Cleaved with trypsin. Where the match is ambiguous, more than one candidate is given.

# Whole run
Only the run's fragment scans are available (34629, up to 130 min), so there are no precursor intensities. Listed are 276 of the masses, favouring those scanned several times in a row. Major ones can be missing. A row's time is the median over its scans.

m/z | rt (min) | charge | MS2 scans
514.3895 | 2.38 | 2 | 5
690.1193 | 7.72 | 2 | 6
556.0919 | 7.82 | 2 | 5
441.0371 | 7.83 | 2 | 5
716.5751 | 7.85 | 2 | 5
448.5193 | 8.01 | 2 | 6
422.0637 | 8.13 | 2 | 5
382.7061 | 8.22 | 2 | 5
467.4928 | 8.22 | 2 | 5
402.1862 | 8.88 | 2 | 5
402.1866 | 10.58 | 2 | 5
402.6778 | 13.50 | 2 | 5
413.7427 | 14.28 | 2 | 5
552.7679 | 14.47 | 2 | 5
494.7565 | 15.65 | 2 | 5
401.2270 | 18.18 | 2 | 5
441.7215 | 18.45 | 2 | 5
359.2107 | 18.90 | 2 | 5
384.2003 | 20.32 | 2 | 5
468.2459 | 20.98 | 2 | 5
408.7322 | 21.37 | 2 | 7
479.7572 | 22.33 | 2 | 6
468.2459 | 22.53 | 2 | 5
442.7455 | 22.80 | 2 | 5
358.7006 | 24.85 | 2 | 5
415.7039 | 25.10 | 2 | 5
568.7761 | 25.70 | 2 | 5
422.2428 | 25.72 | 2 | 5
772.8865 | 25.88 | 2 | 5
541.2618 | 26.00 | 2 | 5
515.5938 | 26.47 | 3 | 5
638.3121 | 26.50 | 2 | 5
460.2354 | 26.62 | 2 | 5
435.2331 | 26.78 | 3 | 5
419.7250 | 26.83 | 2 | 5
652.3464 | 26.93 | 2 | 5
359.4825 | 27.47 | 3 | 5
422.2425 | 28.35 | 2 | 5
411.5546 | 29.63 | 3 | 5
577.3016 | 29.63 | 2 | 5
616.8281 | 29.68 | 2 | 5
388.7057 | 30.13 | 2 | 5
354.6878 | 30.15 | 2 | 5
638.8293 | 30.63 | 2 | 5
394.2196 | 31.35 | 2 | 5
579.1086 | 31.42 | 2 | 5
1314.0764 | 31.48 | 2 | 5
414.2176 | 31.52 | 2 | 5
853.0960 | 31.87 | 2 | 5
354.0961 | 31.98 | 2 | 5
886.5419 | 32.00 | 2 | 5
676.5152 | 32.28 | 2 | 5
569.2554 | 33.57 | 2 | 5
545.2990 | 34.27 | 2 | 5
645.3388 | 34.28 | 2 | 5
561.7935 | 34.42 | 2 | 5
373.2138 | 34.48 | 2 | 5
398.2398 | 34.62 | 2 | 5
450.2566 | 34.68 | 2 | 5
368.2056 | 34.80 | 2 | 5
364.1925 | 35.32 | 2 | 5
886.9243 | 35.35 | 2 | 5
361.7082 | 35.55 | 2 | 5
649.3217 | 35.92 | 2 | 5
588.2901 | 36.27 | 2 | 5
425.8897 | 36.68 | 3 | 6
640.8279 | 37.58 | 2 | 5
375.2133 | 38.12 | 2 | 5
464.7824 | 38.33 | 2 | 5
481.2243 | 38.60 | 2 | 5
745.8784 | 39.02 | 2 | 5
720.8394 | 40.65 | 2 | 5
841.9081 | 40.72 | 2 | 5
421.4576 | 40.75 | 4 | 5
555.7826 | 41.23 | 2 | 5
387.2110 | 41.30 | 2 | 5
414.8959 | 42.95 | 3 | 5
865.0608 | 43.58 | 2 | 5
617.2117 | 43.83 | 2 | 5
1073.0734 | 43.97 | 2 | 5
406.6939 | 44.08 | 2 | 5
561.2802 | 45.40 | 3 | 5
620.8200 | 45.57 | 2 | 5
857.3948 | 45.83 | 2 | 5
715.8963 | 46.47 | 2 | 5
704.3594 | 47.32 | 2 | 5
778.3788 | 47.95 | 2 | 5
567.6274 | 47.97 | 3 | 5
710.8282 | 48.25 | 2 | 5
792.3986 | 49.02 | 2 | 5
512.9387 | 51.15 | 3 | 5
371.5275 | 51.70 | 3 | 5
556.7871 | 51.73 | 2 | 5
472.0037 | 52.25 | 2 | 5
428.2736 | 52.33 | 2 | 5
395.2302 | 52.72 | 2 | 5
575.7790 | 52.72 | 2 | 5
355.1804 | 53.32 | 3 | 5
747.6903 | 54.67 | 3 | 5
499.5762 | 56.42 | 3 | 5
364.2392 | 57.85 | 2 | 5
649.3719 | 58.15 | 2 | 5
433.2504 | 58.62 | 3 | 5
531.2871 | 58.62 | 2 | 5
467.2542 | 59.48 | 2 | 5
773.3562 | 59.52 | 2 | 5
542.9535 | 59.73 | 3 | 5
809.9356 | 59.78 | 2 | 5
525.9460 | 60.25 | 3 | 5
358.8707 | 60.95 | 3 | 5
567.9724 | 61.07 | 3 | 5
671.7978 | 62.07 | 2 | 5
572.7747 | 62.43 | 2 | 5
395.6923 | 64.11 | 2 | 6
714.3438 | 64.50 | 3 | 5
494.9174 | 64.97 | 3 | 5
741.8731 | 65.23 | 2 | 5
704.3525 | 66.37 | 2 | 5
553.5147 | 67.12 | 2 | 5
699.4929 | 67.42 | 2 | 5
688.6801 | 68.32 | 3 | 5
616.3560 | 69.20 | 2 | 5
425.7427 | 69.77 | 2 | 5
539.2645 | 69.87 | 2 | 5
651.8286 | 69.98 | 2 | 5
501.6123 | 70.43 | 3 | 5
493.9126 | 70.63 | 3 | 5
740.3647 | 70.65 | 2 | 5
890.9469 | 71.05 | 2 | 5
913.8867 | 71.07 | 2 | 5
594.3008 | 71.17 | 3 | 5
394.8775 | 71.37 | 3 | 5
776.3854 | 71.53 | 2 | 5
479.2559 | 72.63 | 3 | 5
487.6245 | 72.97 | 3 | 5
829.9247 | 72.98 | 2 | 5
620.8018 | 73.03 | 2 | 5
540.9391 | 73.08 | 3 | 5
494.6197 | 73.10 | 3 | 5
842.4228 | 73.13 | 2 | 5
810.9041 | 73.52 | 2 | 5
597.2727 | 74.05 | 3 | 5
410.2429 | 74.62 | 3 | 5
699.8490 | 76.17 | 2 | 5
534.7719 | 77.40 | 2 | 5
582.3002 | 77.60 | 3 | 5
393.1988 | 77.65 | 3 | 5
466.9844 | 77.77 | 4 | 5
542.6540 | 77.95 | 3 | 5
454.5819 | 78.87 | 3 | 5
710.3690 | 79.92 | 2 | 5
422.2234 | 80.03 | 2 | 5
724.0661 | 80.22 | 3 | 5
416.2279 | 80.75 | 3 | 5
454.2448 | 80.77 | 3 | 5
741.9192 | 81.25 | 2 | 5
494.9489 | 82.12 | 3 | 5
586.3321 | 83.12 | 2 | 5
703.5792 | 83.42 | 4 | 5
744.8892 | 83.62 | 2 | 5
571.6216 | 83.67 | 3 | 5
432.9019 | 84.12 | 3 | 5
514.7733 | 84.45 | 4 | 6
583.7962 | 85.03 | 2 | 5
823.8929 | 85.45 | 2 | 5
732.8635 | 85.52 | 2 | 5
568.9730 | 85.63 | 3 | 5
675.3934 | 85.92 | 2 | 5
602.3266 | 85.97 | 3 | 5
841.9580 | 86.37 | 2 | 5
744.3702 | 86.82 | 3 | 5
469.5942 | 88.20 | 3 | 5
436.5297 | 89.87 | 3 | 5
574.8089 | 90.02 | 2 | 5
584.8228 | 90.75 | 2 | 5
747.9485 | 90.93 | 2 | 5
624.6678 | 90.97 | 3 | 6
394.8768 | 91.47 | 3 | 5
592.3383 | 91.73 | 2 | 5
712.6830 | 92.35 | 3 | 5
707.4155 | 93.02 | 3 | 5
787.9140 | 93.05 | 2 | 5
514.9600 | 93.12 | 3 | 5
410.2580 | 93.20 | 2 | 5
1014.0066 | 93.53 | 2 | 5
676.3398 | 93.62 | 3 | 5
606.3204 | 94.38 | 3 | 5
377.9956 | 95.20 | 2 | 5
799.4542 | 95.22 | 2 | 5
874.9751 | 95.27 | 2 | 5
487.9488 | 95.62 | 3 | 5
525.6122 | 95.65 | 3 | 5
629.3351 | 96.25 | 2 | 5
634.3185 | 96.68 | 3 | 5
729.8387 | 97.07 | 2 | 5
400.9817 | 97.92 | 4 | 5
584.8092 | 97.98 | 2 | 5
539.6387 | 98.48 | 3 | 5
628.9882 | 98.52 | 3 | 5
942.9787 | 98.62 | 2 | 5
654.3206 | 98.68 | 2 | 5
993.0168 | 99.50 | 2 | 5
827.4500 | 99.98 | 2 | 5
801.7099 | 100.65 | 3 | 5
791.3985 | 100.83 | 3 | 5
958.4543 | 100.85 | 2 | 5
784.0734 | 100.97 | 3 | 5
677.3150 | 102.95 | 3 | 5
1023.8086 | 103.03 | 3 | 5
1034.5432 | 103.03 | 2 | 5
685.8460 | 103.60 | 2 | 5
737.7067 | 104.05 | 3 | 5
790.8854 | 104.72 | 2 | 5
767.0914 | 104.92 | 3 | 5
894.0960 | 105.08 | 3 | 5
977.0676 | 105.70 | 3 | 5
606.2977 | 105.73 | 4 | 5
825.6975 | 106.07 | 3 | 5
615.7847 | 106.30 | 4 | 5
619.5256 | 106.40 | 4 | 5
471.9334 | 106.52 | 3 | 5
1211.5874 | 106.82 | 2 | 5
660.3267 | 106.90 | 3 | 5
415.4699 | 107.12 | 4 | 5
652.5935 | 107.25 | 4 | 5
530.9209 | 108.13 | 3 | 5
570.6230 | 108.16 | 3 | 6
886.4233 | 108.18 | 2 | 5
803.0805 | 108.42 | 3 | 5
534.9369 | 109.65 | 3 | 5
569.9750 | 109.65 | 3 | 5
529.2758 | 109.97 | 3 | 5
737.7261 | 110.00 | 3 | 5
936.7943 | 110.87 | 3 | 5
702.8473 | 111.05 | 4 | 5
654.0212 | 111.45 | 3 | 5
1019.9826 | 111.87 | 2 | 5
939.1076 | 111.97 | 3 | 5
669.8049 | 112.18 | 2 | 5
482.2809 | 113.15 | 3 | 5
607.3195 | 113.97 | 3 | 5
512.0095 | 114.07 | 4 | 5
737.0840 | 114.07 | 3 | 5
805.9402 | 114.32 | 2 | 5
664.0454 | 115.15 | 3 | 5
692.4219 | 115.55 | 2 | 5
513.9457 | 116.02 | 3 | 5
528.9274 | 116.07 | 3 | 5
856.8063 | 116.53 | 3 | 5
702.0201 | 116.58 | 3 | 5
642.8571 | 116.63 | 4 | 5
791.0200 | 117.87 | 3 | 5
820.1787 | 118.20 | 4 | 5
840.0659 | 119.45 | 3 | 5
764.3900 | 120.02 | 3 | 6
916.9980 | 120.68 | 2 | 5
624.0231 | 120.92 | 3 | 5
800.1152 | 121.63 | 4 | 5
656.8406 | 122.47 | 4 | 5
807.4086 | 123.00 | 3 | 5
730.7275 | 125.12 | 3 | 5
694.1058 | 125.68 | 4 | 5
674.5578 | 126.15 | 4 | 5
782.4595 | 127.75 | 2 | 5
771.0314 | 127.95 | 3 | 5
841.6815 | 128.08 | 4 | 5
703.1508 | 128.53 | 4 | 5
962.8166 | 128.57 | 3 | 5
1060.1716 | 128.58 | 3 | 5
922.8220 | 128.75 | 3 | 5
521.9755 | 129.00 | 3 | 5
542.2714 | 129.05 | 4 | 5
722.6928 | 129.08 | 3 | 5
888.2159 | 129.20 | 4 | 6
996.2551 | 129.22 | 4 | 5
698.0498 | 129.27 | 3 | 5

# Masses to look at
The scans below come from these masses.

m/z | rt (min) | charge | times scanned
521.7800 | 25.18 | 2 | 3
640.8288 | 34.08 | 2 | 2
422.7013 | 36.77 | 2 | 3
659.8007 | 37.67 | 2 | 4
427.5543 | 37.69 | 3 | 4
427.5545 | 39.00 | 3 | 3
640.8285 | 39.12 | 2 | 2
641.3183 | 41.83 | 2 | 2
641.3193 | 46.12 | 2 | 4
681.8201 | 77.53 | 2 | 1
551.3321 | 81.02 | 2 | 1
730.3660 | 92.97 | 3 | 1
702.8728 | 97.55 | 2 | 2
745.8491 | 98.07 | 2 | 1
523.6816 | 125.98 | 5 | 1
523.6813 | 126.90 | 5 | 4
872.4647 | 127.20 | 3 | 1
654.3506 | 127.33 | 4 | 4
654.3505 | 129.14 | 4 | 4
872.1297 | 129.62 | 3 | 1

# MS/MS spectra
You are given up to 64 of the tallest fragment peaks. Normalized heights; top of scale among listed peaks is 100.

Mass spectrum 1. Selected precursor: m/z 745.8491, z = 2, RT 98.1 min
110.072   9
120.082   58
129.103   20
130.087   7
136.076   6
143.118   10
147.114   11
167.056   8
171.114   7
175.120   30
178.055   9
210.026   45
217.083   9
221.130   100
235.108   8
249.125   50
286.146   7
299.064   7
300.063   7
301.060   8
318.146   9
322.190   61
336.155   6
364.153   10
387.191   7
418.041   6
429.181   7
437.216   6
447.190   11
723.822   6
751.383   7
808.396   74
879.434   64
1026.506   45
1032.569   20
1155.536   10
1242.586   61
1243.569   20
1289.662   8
Likeliest peptide: TFSEFAGSNIDFR
How sure: 99%
Competing matches: none found
Assignments: 120.082 -> imm F; 175.120 -> y1; 217.083 -> internal SE; 221.130 -> a2; 235.108 -> internal FS; 249.125 -> b2; 318.146 -> b3-H2O; 322.190 -> y2; 336.155 -> b3; 364.153 -> internal FSE; 437.216 -> y3; 447.190 -> b4-H2O; 751.383 -> y6; 808.396 -> y7; 879.434 -> y8; 1026.506 -> y9; 1155.536 -> y10; 1242.586 -> y11

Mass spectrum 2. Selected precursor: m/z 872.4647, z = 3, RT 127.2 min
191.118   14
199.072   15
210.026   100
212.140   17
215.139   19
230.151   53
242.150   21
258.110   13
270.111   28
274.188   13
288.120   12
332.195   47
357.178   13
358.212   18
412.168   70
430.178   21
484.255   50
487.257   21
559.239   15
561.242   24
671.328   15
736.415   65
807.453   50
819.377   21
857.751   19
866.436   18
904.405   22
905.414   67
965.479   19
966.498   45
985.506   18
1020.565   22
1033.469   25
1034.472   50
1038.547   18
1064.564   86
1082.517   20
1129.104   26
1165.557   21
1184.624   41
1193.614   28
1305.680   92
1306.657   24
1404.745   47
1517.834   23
Likeliest peptide: TKQEPVTVFHQALDNVAPHVEVR picked at isotope +1
How sure: 90%
Competing matches: none found
Assignments: 212.140 -> b2-H2O; 230.151 -> b2; 274.188 -> y2; 358.212 -> b3; 487.257 -> b4; 736.415 -> y6; 807.453 -> y7; 966.498 -> y17²⁺; 1020.565 -> y9; 1064.564 -> y19²⁺; 1129.104 -> y20²⁺; 1184.624 -> y21-NH3²⁺

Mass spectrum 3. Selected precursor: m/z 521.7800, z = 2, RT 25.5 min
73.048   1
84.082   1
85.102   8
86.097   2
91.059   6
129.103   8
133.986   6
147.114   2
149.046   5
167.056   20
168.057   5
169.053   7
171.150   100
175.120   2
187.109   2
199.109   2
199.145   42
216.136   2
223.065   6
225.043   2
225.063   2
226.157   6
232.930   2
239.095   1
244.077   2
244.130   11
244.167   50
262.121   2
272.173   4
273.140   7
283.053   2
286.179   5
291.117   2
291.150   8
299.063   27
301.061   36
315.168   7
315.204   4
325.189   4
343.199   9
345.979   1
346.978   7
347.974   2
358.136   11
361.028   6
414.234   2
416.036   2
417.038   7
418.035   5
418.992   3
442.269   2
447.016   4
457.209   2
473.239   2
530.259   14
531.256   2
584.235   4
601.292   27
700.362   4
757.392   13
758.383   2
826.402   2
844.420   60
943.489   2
Likeliest peptide: VVSGVAGNDPK
How sure: 99%
Competing matches: none found
Assignments: 84.082 -> imm K-NH3; 129.103 -> y1-H2O; 147.114 -> y1; 171.150 -> a2; 187.109 -> internal VS; 199.145 -> b2; 226.157 -> y2-H2O; 244.130 -> internal VSG; 244.167 -> y2; 286.179 -> b3; 315.168 -> internal SGVA; 315.204 -> a4; 325.189 -> b4-H2O; 343.199 -> b4; 358.136 -> internal AGND; 442.269 -> b5; 473.239 -> y4; 530.259 -> y5; 601.292 -> y6; 700.362 -> y7; 757.392 -> y8; 826.402 -> y9-H2O; 844.420 -> y9; 943.489 -> y10

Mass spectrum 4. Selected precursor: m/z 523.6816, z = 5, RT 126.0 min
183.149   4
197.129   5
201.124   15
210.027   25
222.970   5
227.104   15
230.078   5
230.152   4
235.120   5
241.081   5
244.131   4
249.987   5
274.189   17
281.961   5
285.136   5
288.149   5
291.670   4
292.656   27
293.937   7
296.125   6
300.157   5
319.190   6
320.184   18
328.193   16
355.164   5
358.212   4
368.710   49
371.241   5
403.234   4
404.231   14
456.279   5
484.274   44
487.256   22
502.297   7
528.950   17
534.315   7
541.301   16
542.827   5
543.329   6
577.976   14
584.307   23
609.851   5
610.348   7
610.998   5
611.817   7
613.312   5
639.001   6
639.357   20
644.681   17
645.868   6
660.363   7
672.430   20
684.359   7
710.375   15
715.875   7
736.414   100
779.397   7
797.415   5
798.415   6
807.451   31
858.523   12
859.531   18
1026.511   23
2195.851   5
Likeliest peptide: TKQEPVTVFHQALDNVAPHVEVR
How sure: 99%
Competing matches: none found
Assignments: 197.129 -> internal PV; 201.124 -> internal VT; 227.104 -> internal EP; 230.078 -> internal DN; 230.152 -> b2; 235.120 -> internal PH; 244.131 -> b4²⁺; 274.189 -> y2; 285.136 -> internal FH; 292.656 -> b5²⁺; 300.157 -> internal ALD; 320.184 -> y5²⁺; 355.164 -> internal QEP; 358.212 -> b3; 368.710 -> y6²⁺; 403.234 -> y3; 404.231 -> y7²⁺; 487.256 -> b4; 502.297 -> y4; 528.950 -> y14³⁺; 577.976 -> y15³⁺; 584.307 -> b5; 610.998 -> y16³⁺; 639.357 -> y5; 644.681 -> y17³⁺; 660.363 -> y12²⁺; 715.875 -> y13-NH3²⁺; 736.414 -> y6; 807.451 -> y7

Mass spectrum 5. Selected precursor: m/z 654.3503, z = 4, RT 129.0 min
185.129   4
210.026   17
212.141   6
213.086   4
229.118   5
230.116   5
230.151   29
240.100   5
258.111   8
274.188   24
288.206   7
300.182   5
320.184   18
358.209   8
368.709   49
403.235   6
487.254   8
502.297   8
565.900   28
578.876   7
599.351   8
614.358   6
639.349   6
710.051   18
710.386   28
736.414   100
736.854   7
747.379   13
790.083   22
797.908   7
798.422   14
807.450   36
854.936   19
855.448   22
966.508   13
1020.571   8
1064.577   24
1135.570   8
The same neutral mass as scan 4, in a different charge state, but 3 min later. Shared peaks include that scan's y2, y3, y4, y5, y5²⁺, y6, y6²⁺ and y7.
Likeliest peptide: TKQEPVTVFHQALDNVAPHVEVR
How sure: 99%
Competing matches: none found
Assignments: 185.129 -> internal AL; 212.141 -> b2-H2O; 229.118 -> internal LD; 230.116 -> internal QE-CO; 230.151 -> b2; 240.100 -> internal QE-H2O; 258.111 -> internal QE; 274.188 -> y2; 320.184 -> y5²⁺; 358.209 -> b3; 368.709 -> y6²⁺; 403.235 -> y3; 487.254 -> b4; 502.297 -> y4; 639.349 -> y5; 710.051 -> y19³⁺; 710.386 -> y19³⁺ M+1; 736.414 -> y6; 797.908 -> b14²⁺; 807.450 -> y7; 854.936 -> b15²⁺; 966.508 -> y17²⁺; 1020.571 -> y9; 1064.577 -> y19²⁺; 1135.570 -> y10

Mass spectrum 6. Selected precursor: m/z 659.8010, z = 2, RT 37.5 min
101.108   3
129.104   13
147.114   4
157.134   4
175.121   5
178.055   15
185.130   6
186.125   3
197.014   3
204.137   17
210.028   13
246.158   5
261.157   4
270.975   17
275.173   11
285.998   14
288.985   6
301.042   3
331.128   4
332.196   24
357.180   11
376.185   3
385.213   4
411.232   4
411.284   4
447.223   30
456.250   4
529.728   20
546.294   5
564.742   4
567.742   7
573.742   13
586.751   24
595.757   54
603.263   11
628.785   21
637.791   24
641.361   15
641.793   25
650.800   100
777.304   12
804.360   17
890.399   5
Likeliest peptide: IATNDKYVDGGK with a calcium ion in place of two protons (+37.947 Da) (unlocalised)
How sure: 90%
Competing matches: none found
Assignments: 101.108 -> imm K; 129.104 -> y1-H2O; 147.114 -> y1; 157.134 -> a2; 185.130 -> b2; 186.125 -> y2-H2O; 204.137 -> y2; 261.157 -> y3; 331.128 -> internal TND; 529.728 -> b9²⁺; 567.742 -> y10²⁺; 586.751 -> b11²⁺; 603.263 -> y11²⁺; 650.800 -> precursor-H2O²⁺; 804.360 -> y7

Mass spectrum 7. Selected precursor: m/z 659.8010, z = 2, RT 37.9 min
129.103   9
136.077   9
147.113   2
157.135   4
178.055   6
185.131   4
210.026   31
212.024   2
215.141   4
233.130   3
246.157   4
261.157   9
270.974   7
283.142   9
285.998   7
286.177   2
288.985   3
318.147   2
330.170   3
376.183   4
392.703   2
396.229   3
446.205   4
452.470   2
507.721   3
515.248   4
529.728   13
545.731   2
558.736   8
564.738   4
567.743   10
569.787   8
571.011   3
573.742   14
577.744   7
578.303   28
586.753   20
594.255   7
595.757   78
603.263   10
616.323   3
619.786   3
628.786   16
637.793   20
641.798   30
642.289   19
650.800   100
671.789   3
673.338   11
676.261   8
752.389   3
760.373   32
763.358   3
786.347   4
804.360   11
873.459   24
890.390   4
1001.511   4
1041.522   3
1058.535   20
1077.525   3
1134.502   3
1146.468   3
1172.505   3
The same precursor as scan 6 and at about the same time. Shared peaks include that scan's b2, b9²⁺, b11²⁺, y1, y3, y7, y10²⁺ and y11²⁺.
Likeliest peptide: IATNDKYVDGGK, carrying a calcium ion in place of two protons (+37.947 Da) at an undetermined site
How sure: 90%
Competing matches: none found
Assignments: 129.103 -> y1-H2O; 136.077 -> imm Y; 147.113 -> y1; 157.135 -> a2; 185.131 -> b2; 261.157 -> y3; 286.177 -> b3; 515.248 -> b5; 529.728 -> b9²⁺; 558.736 -> y10-H2O²⁺; 567.743 -> y10²⁺; 577.744 -> b11-H2O²⁺; 586.753 -> b11²⁺; 594.255 -> y11-H2O²⁺; 603.263 -> y11²⁺; 650.800 -> precursor-H2O²⁺; 676.261 -> y6; 786.347 -> y7-H2O; 804.360 -> y7; 1172.505 -> b11

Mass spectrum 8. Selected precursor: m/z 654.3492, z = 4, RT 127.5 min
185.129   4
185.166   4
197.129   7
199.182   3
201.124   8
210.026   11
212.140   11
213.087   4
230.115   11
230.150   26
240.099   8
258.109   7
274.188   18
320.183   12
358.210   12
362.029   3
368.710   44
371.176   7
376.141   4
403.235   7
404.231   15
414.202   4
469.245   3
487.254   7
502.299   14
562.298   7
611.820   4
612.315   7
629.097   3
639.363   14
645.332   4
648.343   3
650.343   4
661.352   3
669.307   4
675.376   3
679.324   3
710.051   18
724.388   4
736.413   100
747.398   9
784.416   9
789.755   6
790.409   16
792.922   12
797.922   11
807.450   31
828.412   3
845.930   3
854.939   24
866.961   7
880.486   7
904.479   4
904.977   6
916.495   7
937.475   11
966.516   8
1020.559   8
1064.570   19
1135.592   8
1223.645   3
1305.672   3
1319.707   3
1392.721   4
Same neutral mass as scan 4, in a different charge state, but 2 min later. Shared peaks include scan 4's y3, y4, y5, y5²⁺, y6, y6²⁺, y7 and y7²⁺.
Likeliest peptide: TKQEPVTVFHQALDNVAPHVEVR
How sure: 99%
Competing matches: none found
Assignments: 185.129 -> internal AL; 197.129 -> internal PV; 201.124 -> internal VT; 212.140 -> b2-H2O; 230.115 -> internal QE-CO; 230.150 -> b2; 240.099 -> internal QE-H2O; 258.109 -> internal QE; 274.188 -> y2; 320.183 -> y5²⁺; 358.210 -> b3; 368.710 -> y6²⁺; 403.235 -> y3; 404.231 -> y7²⁺; 414.202 -> internal ALDN; 469.245 -> b4-H2O; 487.254 -> b4; 502.299 -> y4; 562.298 -> internal PHVEV; 639.363 -> y5; 648.343 -> b11²⁺; 710.051 -> y19³⁺; 724.388 -> y13²⁺; 736.413 -> y6; 784.416 -> b7; 792.922 -> y14²⁺; 797.922 -> b14²⁺; 807.450 -> y7; 845.930 -> b15-H2O²⁺; 854.939 -> b15²⁺; 904.479 -> b16²⁺; 904.977 -> b16²⁺ M+1; 966.516 -> y17²⁺; 1020.559 -> y9; 1064.570 -> y19²⁺; 1135.592 -> y10; 1319.707 -> y12

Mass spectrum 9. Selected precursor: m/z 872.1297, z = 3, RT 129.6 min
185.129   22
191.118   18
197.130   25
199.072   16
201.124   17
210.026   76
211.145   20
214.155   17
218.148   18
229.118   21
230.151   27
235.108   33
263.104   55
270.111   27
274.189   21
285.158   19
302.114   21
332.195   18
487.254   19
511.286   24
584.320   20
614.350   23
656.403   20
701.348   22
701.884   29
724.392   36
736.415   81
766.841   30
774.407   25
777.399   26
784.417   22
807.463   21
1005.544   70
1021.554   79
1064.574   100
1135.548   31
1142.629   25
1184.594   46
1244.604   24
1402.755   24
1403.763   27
Same neutral mass as scan 8, in a different charge state, but 2 min later. The peaks in common include scan 8's b2, b4, y2, y6, y13²⁺ and y19²⁺.
Likeliest peptide: TKQEPVTVFHQALDNVAPHVEVR
How sure: 90%
Competing matches: none found
Assignments: 230.151 -> b2; 274.189 -> y2; 285.158 -> internal NVA; 487.254 -> b4; 584.320 -> b10²⁺; 724.392 -> y13²⁺; 736.415 -> y6; 1064.574 -> y19²⁺

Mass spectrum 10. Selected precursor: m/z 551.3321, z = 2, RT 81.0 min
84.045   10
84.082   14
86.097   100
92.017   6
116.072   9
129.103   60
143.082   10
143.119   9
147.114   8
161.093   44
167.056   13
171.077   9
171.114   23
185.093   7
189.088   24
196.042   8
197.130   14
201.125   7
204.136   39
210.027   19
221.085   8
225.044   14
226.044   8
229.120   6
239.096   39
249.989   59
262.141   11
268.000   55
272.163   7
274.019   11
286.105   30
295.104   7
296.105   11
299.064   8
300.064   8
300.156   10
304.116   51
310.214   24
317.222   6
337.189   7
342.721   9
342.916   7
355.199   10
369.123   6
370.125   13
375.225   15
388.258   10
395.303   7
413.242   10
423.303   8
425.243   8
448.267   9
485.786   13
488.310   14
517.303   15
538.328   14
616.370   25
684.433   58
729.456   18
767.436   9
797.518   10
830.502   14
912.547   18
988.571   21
Likeliest peptide: LGTTLVEAIKG
How sure: 99%
Competing matches: none found
Assignments: 84.045 -> imm E-H2O; 84.082 -> imm K-NH3; 86.097 -> imm L/I; 143.119 -> a2; 171.114 -> b2; 204.136 -> y2; 272.163 -> b3; 300.156 -> internal VEA; 317.222 -> y3; 355.199 -> b4-H2O; 388.258 -> y4; 413.242 -> internal LVEA; 485.786 -> y10-H2O²⁺; 517.303 -> y5; 616.370 -> y6; 729.456 -> y7; 767.436 -> b8-H2O; 830.502 -> y8; 988.571 -> y10
Likely co-fragmented peptide: TSDLPVLIDK (2+, m/z 550.81): 147.114 -> y1; 189.088 -> b2; 262.141 -> y2; 304.116 -> b3; 375.225 -> y3; 488.310 -> y4; 684.433 -> y6; 797.518 -> y7; 912.547 -> y8

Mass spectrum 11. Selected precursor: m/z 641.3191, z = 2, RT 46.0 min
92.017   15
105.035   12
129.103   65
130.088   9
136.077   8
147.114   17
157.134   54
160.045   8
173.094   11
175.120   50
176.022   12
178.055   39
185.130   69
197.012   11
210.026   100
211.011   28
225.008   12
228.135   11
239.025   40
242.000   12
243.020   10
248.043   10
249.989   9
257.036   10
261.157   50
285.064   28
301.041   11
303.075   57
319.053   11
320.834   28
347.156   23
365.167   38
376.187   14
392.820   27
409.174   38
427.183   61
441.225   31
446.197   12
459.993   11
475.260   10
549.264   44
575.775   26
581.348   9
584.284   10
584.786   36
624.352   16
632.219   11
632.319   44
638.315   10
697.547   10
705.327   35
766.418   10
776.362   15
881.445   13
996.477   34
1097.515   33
Compared with scan 6, the neutral mass is about 36.96 Da lighter. Shared peaks include that scan's b2, y1 and y3. Moved by the same mass, divided by the ion's charge: scan 6's y10²⁺ to 549.264, y11²⁺ to 584.786.
Likeliest peptide: IATN(+0.98)DKYVDGGK
How sure: 99%
Competing matches: none found
Assignments: 129.103 -> y1-H2O; 130.088 -> y1-NH3; 136.077 -> imm Y; 147.114 -> y1; 157.134 -> a2; 185.130 -> b2; 261.157 -> y3; 376.187 -> y4; 441.225 -> y8²⁺; 475.260 -> y5; 549.264 -> y10²⁺; 575.775 -> y11-H2O²⁺; 584.786 -> y11²⁺; 632.319 -> precursor-H2O²⁺; 638.315 -> y6; 766.418 -> y7; 881.445 -> y8; 996.477 -> y9; 1097.515 -> y10

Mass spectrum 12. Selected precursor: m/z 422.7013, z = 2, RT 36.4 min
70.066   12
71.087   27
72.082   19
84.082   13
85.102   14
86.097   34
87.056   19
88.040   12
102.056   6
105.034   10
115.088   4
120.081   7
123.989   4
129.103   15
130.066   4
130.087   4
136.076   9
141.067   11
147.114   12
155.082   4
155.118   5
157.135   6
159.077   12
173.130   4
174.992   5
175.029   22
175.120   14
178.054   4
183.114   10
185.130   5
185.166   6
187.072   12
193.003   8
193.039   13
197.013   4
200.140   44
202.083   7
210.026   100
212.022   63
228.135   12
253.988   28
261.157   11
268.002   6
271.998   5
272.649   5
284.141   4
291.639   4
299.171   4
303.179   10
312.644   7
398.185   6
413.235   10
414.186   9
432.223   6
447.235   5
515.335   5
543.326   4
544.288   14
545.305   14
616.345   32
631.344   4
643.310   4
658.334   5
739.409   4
Likeliest peptide: ADNPWNK
How sure: 90%
Competing matches: none found
Assignments: 70.066 -> imm P; 84.082 -> imm K-NH3; 87.056 -> imm N; 88.040 -> imm D; 129.103 -> y1-H2O; 130.087 -> y1-NH3; 147.114 -> y1; 159.077 -> a2; 187.072 -> b2; 261.157 -> y2; 272.649 -> y4²⁺; 414.186 -> precursor-NH3²⁺; 447.235 -> y3; 544.288 -> y4; 658.334 -> y5

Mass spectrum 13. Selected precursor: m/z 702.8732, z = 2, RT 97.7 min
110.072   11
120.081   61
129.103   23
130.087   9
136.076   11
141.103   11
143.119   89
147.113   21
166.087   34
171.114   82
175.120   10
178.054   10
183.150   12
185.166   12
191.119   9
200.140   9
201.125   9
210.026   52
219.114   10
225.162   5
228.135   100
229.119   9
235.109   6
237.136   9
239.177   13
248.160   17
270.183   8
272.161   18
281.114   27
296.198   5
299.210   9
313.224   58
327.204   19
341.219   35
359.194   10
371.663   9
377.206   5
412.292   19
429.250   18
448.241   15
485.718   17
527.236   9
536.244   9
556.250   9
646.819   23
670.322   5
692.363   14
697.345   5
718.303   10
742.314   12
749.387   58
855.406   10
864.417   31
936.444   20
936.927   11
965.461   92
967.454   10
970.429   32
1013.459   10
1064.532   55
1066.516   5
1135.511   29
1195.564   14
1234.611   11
Likeliest peptide: GLGLVTDGPFAETK
How sure: 99%
Competing matches: none found
Assignments: 120.081 -> imm F; 129.103 -> y1-H2O; 130.087 -> y1-NH3; 143.119 -> a2; 147.113 -> y1; 171.114 -> b2; 191.119 -> internal FA-CO; 200.140 -> a3; 201.125 -> internal VT; 219.114 -> internal FA; 228.135 -> b3; 248.160 -> y2; 270.183 -> internal GLV; 313.224 -> a4; 341.219 -> b4; 359.194 -> y3-H2O; 377.206 -> y3; 448.241 -> y4; 692.363 -> y6; 749.387 -> y7; 864.417 -> y8; 965.461 -> y9; 1064.532 -> y10

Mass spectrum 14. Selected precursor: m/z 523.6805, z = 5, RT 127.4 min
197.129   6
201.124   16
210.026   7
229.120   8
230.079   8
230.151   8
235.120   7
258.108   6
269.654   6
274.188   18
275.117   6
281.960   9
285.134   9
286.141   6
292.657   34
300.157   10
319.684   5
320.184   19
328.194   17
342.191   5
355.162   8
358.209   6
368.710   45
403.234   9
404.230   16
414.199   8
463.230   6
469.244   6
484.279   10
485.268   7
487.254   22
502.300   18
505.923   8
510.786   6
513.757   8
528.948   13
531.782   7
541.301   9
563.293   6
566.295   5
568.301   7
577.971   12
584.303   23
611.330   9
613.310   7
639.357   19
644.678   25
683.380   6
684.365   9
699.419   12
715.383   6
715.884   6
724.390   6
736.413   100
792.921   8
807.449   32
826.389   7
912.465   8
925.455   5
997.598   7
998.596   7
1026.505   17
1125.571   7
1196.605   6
Same neutral mass as scan 9, at another charge, but 2 min earlier. The peaks in common include that scan's b2, b4, y2, y6 and y13²⁺.
Likeliest peptide: TKQEPVTVFHQALDNVAPHVEVR
How sure: 99%
Competing matches: none found
Assignments: 197.129 -> internal PV; 201.124 -> internal VT; 229.120 -> internal LD; 230.079 -> internal DN; 230.151 -> b2; 235.120 -> internal PH; 258.108 -> internal QE; 274.188 -> y2; 285.134 -> internal FH; 292.657 -> b5²⁺; 300.157 -> internal ALD; 320.184 -> y5²⁺; 342.191 -> b6²⁺; 355.162 -> internal QEP; 358.209 -> b3; 368.710 -> y6²⁺; 403.234 -> y3; 404.230 -> y7²⁺; 414.199 -> internal ALDN; 463.230 -> internal PHVE; 469.244 -> b4-H2O; 487.254 -> b4; 502.300 -> y4; 510.786 -> y9²⁺; 528.948 -> y14³⁺; 566.295 -> b5-H2O; 568.301 -> y10²⁺; 577.971 -> y15³⁺; 584.303 -> b5; 639.357 -> y5; 644.678 -> y17³⁺; 683.380 -> b6; 715.383 -> y13-H2O²⁺; 715.884 -> y13-H2O²⁺ M+1; 724.390 -> y13²⁺; 736.413 -> y6; 792.921 -> y14²⁺; 807.449 -> y7

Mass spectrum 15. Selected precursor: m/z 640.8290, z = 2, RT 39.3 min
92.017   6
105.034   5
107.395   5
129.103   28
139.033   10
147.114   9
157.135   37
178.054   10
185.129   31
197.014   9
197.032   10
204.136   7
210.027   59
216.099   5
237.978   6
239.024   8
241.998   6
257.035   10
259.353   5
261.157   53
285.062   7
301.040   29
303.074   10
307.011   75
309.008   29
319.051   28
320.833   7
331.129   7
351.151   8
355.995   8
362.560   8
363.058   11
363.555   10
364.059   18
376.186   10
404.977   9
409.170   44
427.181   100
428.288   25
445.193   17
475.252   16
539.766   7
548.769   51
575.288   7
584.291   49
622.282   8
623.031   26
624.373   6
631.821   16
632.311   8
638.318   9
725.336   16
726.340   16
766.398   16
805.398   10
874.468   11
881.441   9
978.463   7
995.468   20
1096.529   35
Against scan 11, the neutral mass is about 0.98 Da lighter. The peaks in common include that scan's b2, y1, y3, y4, y5, y6 and y8. Shifted by that mass, divided by the ion's charge: scan 11's y10 to 1096.529, y10²⁺ to 548.769, y11²⁺ to 584.291.
Likeliest peptide: IATNDKYVDGGK
How sure: 99%
Competing matches: none found
Assignments: 129.103 -> y1-H2O; 147.114 -> y1; 157.135 -> a2; 185.129 -> b2; 204.136 -> y2; 261.157 -> y3; 331.129 -> internal TND; 376.186 -> y4; 475.252 -> y5; 539.766 -> y10-H2O²⁺; 548.769 -> y10²⁺; 575.288 -> y11-H2O²⁺; 584.291 -> y11²⁺; 631.821 -> precursor-H2O²⁺; 632.311 -> precursor-NH3²⁺; 638.318 -> y6; 881.441 -> y8; 978.463 -> y9-NH3; 1096.529 -> y10

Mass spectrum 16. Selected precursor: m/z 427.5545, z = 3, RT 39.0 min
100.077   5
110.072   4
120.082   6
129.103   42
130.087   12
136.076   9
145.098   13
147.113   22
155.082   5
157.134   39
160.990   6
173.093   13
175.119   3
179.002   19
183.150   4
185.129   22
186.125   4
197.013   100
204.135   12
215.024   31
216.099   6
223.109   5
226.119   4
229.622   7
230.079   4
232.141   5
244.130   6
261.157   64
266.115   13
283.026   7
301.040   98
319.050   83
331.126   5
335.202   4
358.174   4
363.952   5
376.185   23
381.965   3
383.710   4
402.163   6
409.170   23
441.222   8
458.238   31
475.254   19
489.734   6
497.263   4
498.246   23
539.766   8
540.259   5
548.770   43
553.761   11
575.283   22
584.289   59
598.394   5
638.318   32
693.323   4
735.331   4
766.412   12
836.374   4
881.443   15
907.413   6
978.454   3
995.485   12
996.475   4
Same neutral mass as scan 15, at another charge and at about the same time. Recurring here: scan 15's y2, y3, y4, y5, y6, y8, y10²⁺ and y11²⁺.
Likeliest peptide: IATNDKYVDGGK
How sure: 99%
Competing matches: none found
Assignments: 129.103 -> y1-H2O; 130.087 -> y1-NH3; 136.076 -> imm Y; 145.098 -> internal AT-CO; 147.113 -> y1; 155.082 -> internal AT-H2O; 157.134 -> a2; 173.093 -> internal AT; 185.129 -> b2; 186.125 -> y2-H2O; 204.135 -> y2; 216.099 -> internal TN; 230.079 -> internal ND; 244.130 -> y3-NH3; 261.157 -> y3; 331.126 -> internal TND; 358.174 -> y4-H2O; 376.185 -> y4; 383.710 -> y7²⁺; 402.163 -> internal ATND; 441.222 -> y8²⁺; 475.254 -> y5; 489.734 -> y9-NH3²⁺; 498.246 -> y9²⁺; 539.766 -> y10-H2O²⁺; 540.259 -> y10-NH3²⁺; 548.770 -> y10²⁺; 575.283 -> y11-H2O²⁺; 584.289 -> y11²⁺; 638.318 -> y6; 766.412 -> y7; 881.443 -> y8; 978.454 -> y9-NH3; 995.485 -> y9

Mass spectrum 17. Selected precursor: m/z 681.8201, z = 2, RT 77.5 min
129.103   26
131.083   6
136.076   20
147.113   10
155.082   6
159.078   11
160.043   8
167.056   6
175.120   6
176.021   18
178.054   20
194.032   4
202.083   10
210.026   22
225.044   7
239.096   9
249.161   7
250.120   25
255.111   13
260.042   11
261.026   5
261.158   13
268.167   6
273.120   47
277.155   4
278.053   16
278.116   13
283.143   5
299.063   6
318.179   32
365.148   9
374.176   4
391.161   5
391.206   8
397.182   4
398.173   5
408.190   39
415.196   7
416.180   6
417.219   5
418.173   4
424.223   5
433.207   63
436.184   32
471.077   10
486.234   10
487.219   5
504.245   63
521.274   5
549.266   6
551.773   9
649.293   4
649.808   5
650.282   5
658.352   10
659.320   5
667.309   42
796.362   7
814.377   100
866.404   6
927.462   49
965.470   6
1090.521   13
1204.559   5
Likeliest peptide: no peptide assigned

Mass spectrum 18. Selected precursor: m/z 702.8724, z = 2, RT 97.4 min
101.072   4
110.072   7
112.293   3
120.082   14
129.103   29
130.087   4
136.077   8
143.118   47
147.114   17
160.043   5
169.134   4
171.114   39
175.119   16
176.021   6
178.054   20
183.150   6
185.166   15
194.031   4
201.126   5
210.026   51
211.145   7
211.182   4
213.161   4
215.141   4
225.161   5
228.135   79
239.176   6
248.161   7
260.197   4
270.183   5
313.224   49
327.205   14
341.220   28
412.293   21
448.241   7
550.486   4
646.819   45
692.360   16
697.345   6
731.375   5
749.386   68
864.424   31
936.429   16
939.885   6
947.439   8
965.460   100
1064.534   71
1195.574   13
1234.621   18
Same precursor as scan 13 and at about the same time. Recurring here: that scan's y1, y2, y4, y6, y7, y8, y9 and y10.
Likeliest peptide: GLGLVTDGPFAETK
How sure: 99%
Competing matches: none found
Assignments: 120.082 -> imm F; 129.103 -> y1-H2O; 130.087 -> y1-NH3; 143.118 -> a2; 147.114 -> y1; 171.114 -> b2; 185.166 -> internal LV-CO; 201.126 -> internal VT; 213.161 -> internal LV; 228.135 -> b3; 248.161 -> y2; 270.183 -> internal GLV; 313.224 -> a4; 341.220 -> b4; 448.241 -> y4; 692.360 -> y6; 731.375 -> y7-H2O; 749.386 -> y7; 864.424 -> y8; 947.439 -> y9-H2O; 965.460 -> y9; 1064.534 -> y10

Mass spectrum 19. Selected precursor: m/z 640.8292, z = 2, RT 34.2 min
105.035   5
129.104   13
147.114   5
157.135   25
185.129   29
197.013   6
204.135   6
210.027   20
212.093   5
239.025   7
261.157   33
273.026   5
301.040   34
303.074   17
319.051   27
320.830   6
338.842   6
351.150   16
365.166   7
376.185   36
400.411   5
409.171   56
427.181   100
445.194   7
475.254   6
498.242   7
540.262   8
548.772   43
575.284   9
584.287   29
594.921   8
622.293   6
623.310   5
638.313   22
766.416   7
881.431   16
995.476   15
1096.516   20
Same precursor as scan 15, but 5 min earlier. Shared peaks include scan 15's y3, y4, y5, y6, y8, y10, y10²⁺ and y11²⁺.
Likeliest peptide: IATNDKYVDGGK
How sure: 99%
Competing matches: none found
Assignments: 129.104 -> y1-H2O; 147.114 -> y1; 157.135 -> a2; 185.129 -> b2; 204.135 -> y2; 261.157 -> y3; 376.185 -> y4; 475.254 -> y5; 498.242 -> y9²⁺; 540.262 -> y10-NH3²⁺; 548.772 -> y10²⁺; 575.284 -> y11-H2O²⁺; 584.287 -> y11²⁺; 638.313 -> y6; 766.416 -> y7; 881.431 -> y8; 995.476 -> y9; 1096.516 -> y10

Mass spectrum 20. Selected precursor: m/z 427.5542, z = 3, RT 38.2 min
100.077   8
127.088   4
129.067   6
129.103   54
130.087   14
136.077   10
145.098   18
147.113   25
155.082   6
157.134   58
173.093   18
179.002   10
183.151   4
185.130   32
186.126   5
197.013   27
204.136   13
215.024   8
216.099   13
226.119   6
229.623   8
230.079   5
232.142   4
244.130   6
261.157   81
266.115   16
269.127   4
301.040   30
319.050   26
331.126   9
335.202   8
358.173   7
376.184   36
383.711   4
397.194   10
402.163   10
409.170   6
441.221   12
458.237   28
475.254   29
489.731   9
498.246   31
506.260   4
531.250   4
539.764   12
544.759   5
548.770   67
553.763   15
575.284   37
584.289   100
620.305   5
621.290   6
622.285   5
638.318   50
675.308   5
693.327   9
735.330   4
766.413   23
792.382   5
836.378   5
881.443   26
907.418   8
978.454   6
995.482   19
The same precursor as scan 16. The peaks in common include scan 16's y7, y7²⁺, y8, y8²⁺, y9, y9²⁺, y10²⁺ and y11²⁺.
Likeliest peptide: IATNDKYVDGGK
How sure: 99%
Competing matches: none found
Assignments: 129.103 -> y1-H2O; 130.087 -> y1-NH3; 136.077 -> imm Y; 145.098 -> internal AT-CO; 147.113 -> y1; 155.082 -> internal AT-H2O; 157.134 -> a2; 173.093 -> internal AT; 185.130 -> b2; 186.126 -> y2-H2O; 204.136 -> y2; 216.099 -> internal TN; 230.079 -> internal ND; 244.130 -> y3-NH3; 261.157 -> y3; 331.126 -> internal TND; 358.173 -> y4-H2O; 376.184 -> y4; 383.711 -> y7²⁺; 402.163 -> internal ATND; 441.221 -> y8²⁺; 475.254 -> y5; 489.731 -> y9-NH3²⁺; 498.246 -> y9²⁺; 506.260 -> internal DKYV; 539.764 -> y10-H2O²⁺; 548.770 -> y10²⁺; 575.284 -> y11-H2O²⁺; 584.289 -> y11²⁺; 620.305 -> y6-H2O; 621.290 -> y6-NH3; 638.318 -> y6; 766.413 -> y7; 881.443 -> y8; 978.454 -> y9-NH3; 995.482 -> y9

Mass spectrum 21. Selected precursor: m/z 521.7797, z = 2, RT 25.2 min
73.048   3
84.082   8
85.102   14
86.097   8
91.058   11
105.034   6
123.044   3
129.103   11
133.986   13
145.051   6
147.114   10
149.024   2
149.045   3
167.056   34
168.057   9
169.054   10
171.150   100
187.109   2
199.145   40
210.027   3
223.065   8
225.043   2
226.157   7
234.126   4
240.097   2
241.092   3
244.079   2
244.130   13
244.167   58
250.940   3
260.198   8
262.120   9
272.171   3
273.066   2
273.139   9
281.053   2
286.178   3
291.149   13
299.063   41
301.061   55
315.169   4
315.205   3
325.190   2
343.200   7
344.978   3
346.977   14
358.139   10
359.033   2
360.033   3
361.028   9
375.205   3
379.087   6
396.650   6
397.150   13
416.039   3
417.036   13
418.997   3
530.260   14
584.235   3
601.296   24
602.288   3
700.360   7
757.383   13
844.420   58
The same precursor as scan 3 and at about the same time. The peaks in common include that scan's b4, y1, y2, y5, y6, y7, y8 and y9.
Likeliest peptide: VVSGVAGNDPK
How sure: 99%
Competing matches: none found
Assignments: 84.082 -> imm K-NH3; 129.103 -> y1-H2O; 147.114 -> y1; 171.150 -> a2; 187.109 -> internal VS; 199.145 -> b2; 226.157 -> y2-H2O; 244.130 -> internal VSG; 244.167 -> y2; 286.178 -> b3; 315.169 -> internal SGVA; 315.205 -> a4; 325.190 -> b4-H2O; 343.200 -> b4; 358.139 -> internal AGND; 530.260 -> y5; 601.296 -> y6; 700.360 -> y7; 757.383 -> y8; 844.420 -> y9

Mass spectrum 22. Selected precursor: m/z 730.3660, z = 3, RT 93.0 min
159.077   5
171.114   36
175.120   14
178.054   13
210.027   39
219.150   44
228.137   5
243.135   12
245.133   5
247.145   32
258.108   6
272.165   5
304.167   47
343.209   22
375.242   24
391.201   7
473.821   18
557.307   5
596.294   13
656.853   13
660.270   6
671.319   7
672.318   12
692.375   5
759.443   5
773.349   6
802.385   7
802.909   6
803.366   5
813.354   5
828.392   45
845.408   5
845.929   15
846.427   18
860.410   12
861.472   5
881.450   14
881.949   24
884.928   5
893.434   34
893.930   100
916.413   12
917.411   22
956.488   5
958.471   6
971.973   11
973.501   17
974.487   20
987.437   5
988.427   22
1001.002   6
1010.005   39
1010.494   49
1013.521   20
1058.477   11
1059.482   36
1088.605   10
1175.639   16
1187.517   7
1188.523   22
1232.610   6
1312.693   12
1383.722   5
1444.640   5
Likeliest peptide: AVAGEASGYAHSSELSEAALLR
How sure: 99%
Competing matches: none found
Assignments: 171.114 -> b2; 175.120 -> y1; 228.137 -> internal VAG; 656.853 -> y12²⁺; 692.375 -> y13²⁺; 759.443 -> y7; 845.929 -> y16²⁺; 846.427 -> y16²⁺ M+1; 881.450 -> y17²⁺; 881.949 -> y17²⁺ M+1; 974.487 -> y19²⁺; 1001.002 -> y20-H2O²⁺; 1010.005 -> y20²⁺; 1088.605 -> y10; 1175.639 -> y11; 1188.523 -> b13; 1312.693 -> y12; 1383.722 -> y13

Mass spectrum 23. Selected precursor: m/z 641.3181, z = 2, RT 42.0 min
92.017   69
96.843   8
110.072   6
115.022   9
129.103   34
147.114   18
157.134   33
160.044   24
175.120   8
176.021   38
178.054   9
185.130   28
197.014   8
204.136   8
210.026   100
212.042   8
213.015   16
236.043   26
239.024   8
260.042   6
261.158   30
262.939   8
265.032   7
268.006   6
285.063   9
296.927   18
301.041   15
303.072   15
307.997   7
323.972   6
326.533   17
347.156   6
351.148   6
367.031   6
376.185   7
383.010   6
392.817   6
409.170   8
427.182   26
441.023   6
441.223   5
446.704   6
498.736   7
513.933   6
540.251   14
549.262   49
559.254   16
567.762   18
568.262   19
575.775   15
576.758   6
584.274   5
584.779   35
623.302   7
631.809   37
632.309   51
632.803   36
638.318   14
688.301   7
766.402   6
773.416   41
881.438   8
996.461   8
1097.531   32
Same precursor as scan 11, but 4 min earlier. Shared peaks include scan 11's y6, y7, y8, y8²⁺, y9, y10, y10²⁺ and y11²⁺.
Likeliest peptide: IATN(+0.98)DKYVDGGK
How sure: 99%
Competing matches: none found
Assignments: 129.103 -> y1-H2O; 147.114 -> y1; 157.134 -> a2; 185.130 -> b2; 204.136 -> y2; 261.158 -> y3; 376.185 -> y4; 441.223 -> y8²⁺; 498.736 -> y9²⁺; 540.251 -> y10-H2O²⁺; 549.262 -> y10²⁺; 568.262 -> b11²⁺; 575.775 -> y11-H2O²⁺; 584.779 -> y11²⁺; 632.309 -> precursor-H2O²⁺; 632.803 -> precursor-NH3²⁺; 638.318 -> y6; 766.402 -> y7; 881.438 -> y8; 996.461 -> y9; 1097.531 -> y10

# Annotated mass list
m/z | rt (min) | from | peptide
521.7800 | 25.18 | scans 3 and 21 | VVSGVAGNDPK
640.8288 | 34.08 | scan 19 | IATNDKYVDGGK
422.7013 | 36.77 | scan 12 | ADNPWNK
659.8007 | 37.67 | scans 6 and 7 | IATNDKYVDGGK, carrying a calcium ion in place of two protons (+37.947 Da) at an undetermined site
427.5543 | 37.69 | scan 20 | IATNDKYVDGGK
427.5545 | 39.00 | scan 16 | IATNDKYVDGGK
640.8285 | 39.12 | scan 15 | IATNDKYVDGGK
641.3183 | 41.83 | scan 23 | IATN(+0.98)DKYVDGGK
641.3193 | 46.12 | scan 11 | IATN(+0.98)DKYVDGGK
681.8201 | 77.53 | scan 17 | not assigned
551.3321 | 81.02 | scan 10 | LGTTLVEAIKG
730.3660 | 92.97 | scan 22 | AVAGEASGYAHSSELSEAALLR
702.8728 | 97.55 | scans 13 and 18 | GLGLVTDGPFAETK
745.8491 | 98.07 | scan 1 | TFSEFAGSNIDFR
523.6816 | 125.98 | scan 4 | TKQEPVTVFHQALDNVAPHVEVR
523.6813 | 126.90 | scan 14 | TKQEPVTVFHQALDNVAPHVEVR
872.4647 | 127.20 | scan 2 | TKQEPVTVFHQALDNVAPHVEVR picked at isotope +1
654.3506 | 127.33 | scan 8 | TKQEPVTVFHQALDNVAPHVEVR
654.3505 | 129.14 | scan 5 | TKQEPVTVFHQALDNVAPHVEVR
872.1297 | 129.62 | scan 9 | TKQEPVTVFHQALDNVAPHVEVR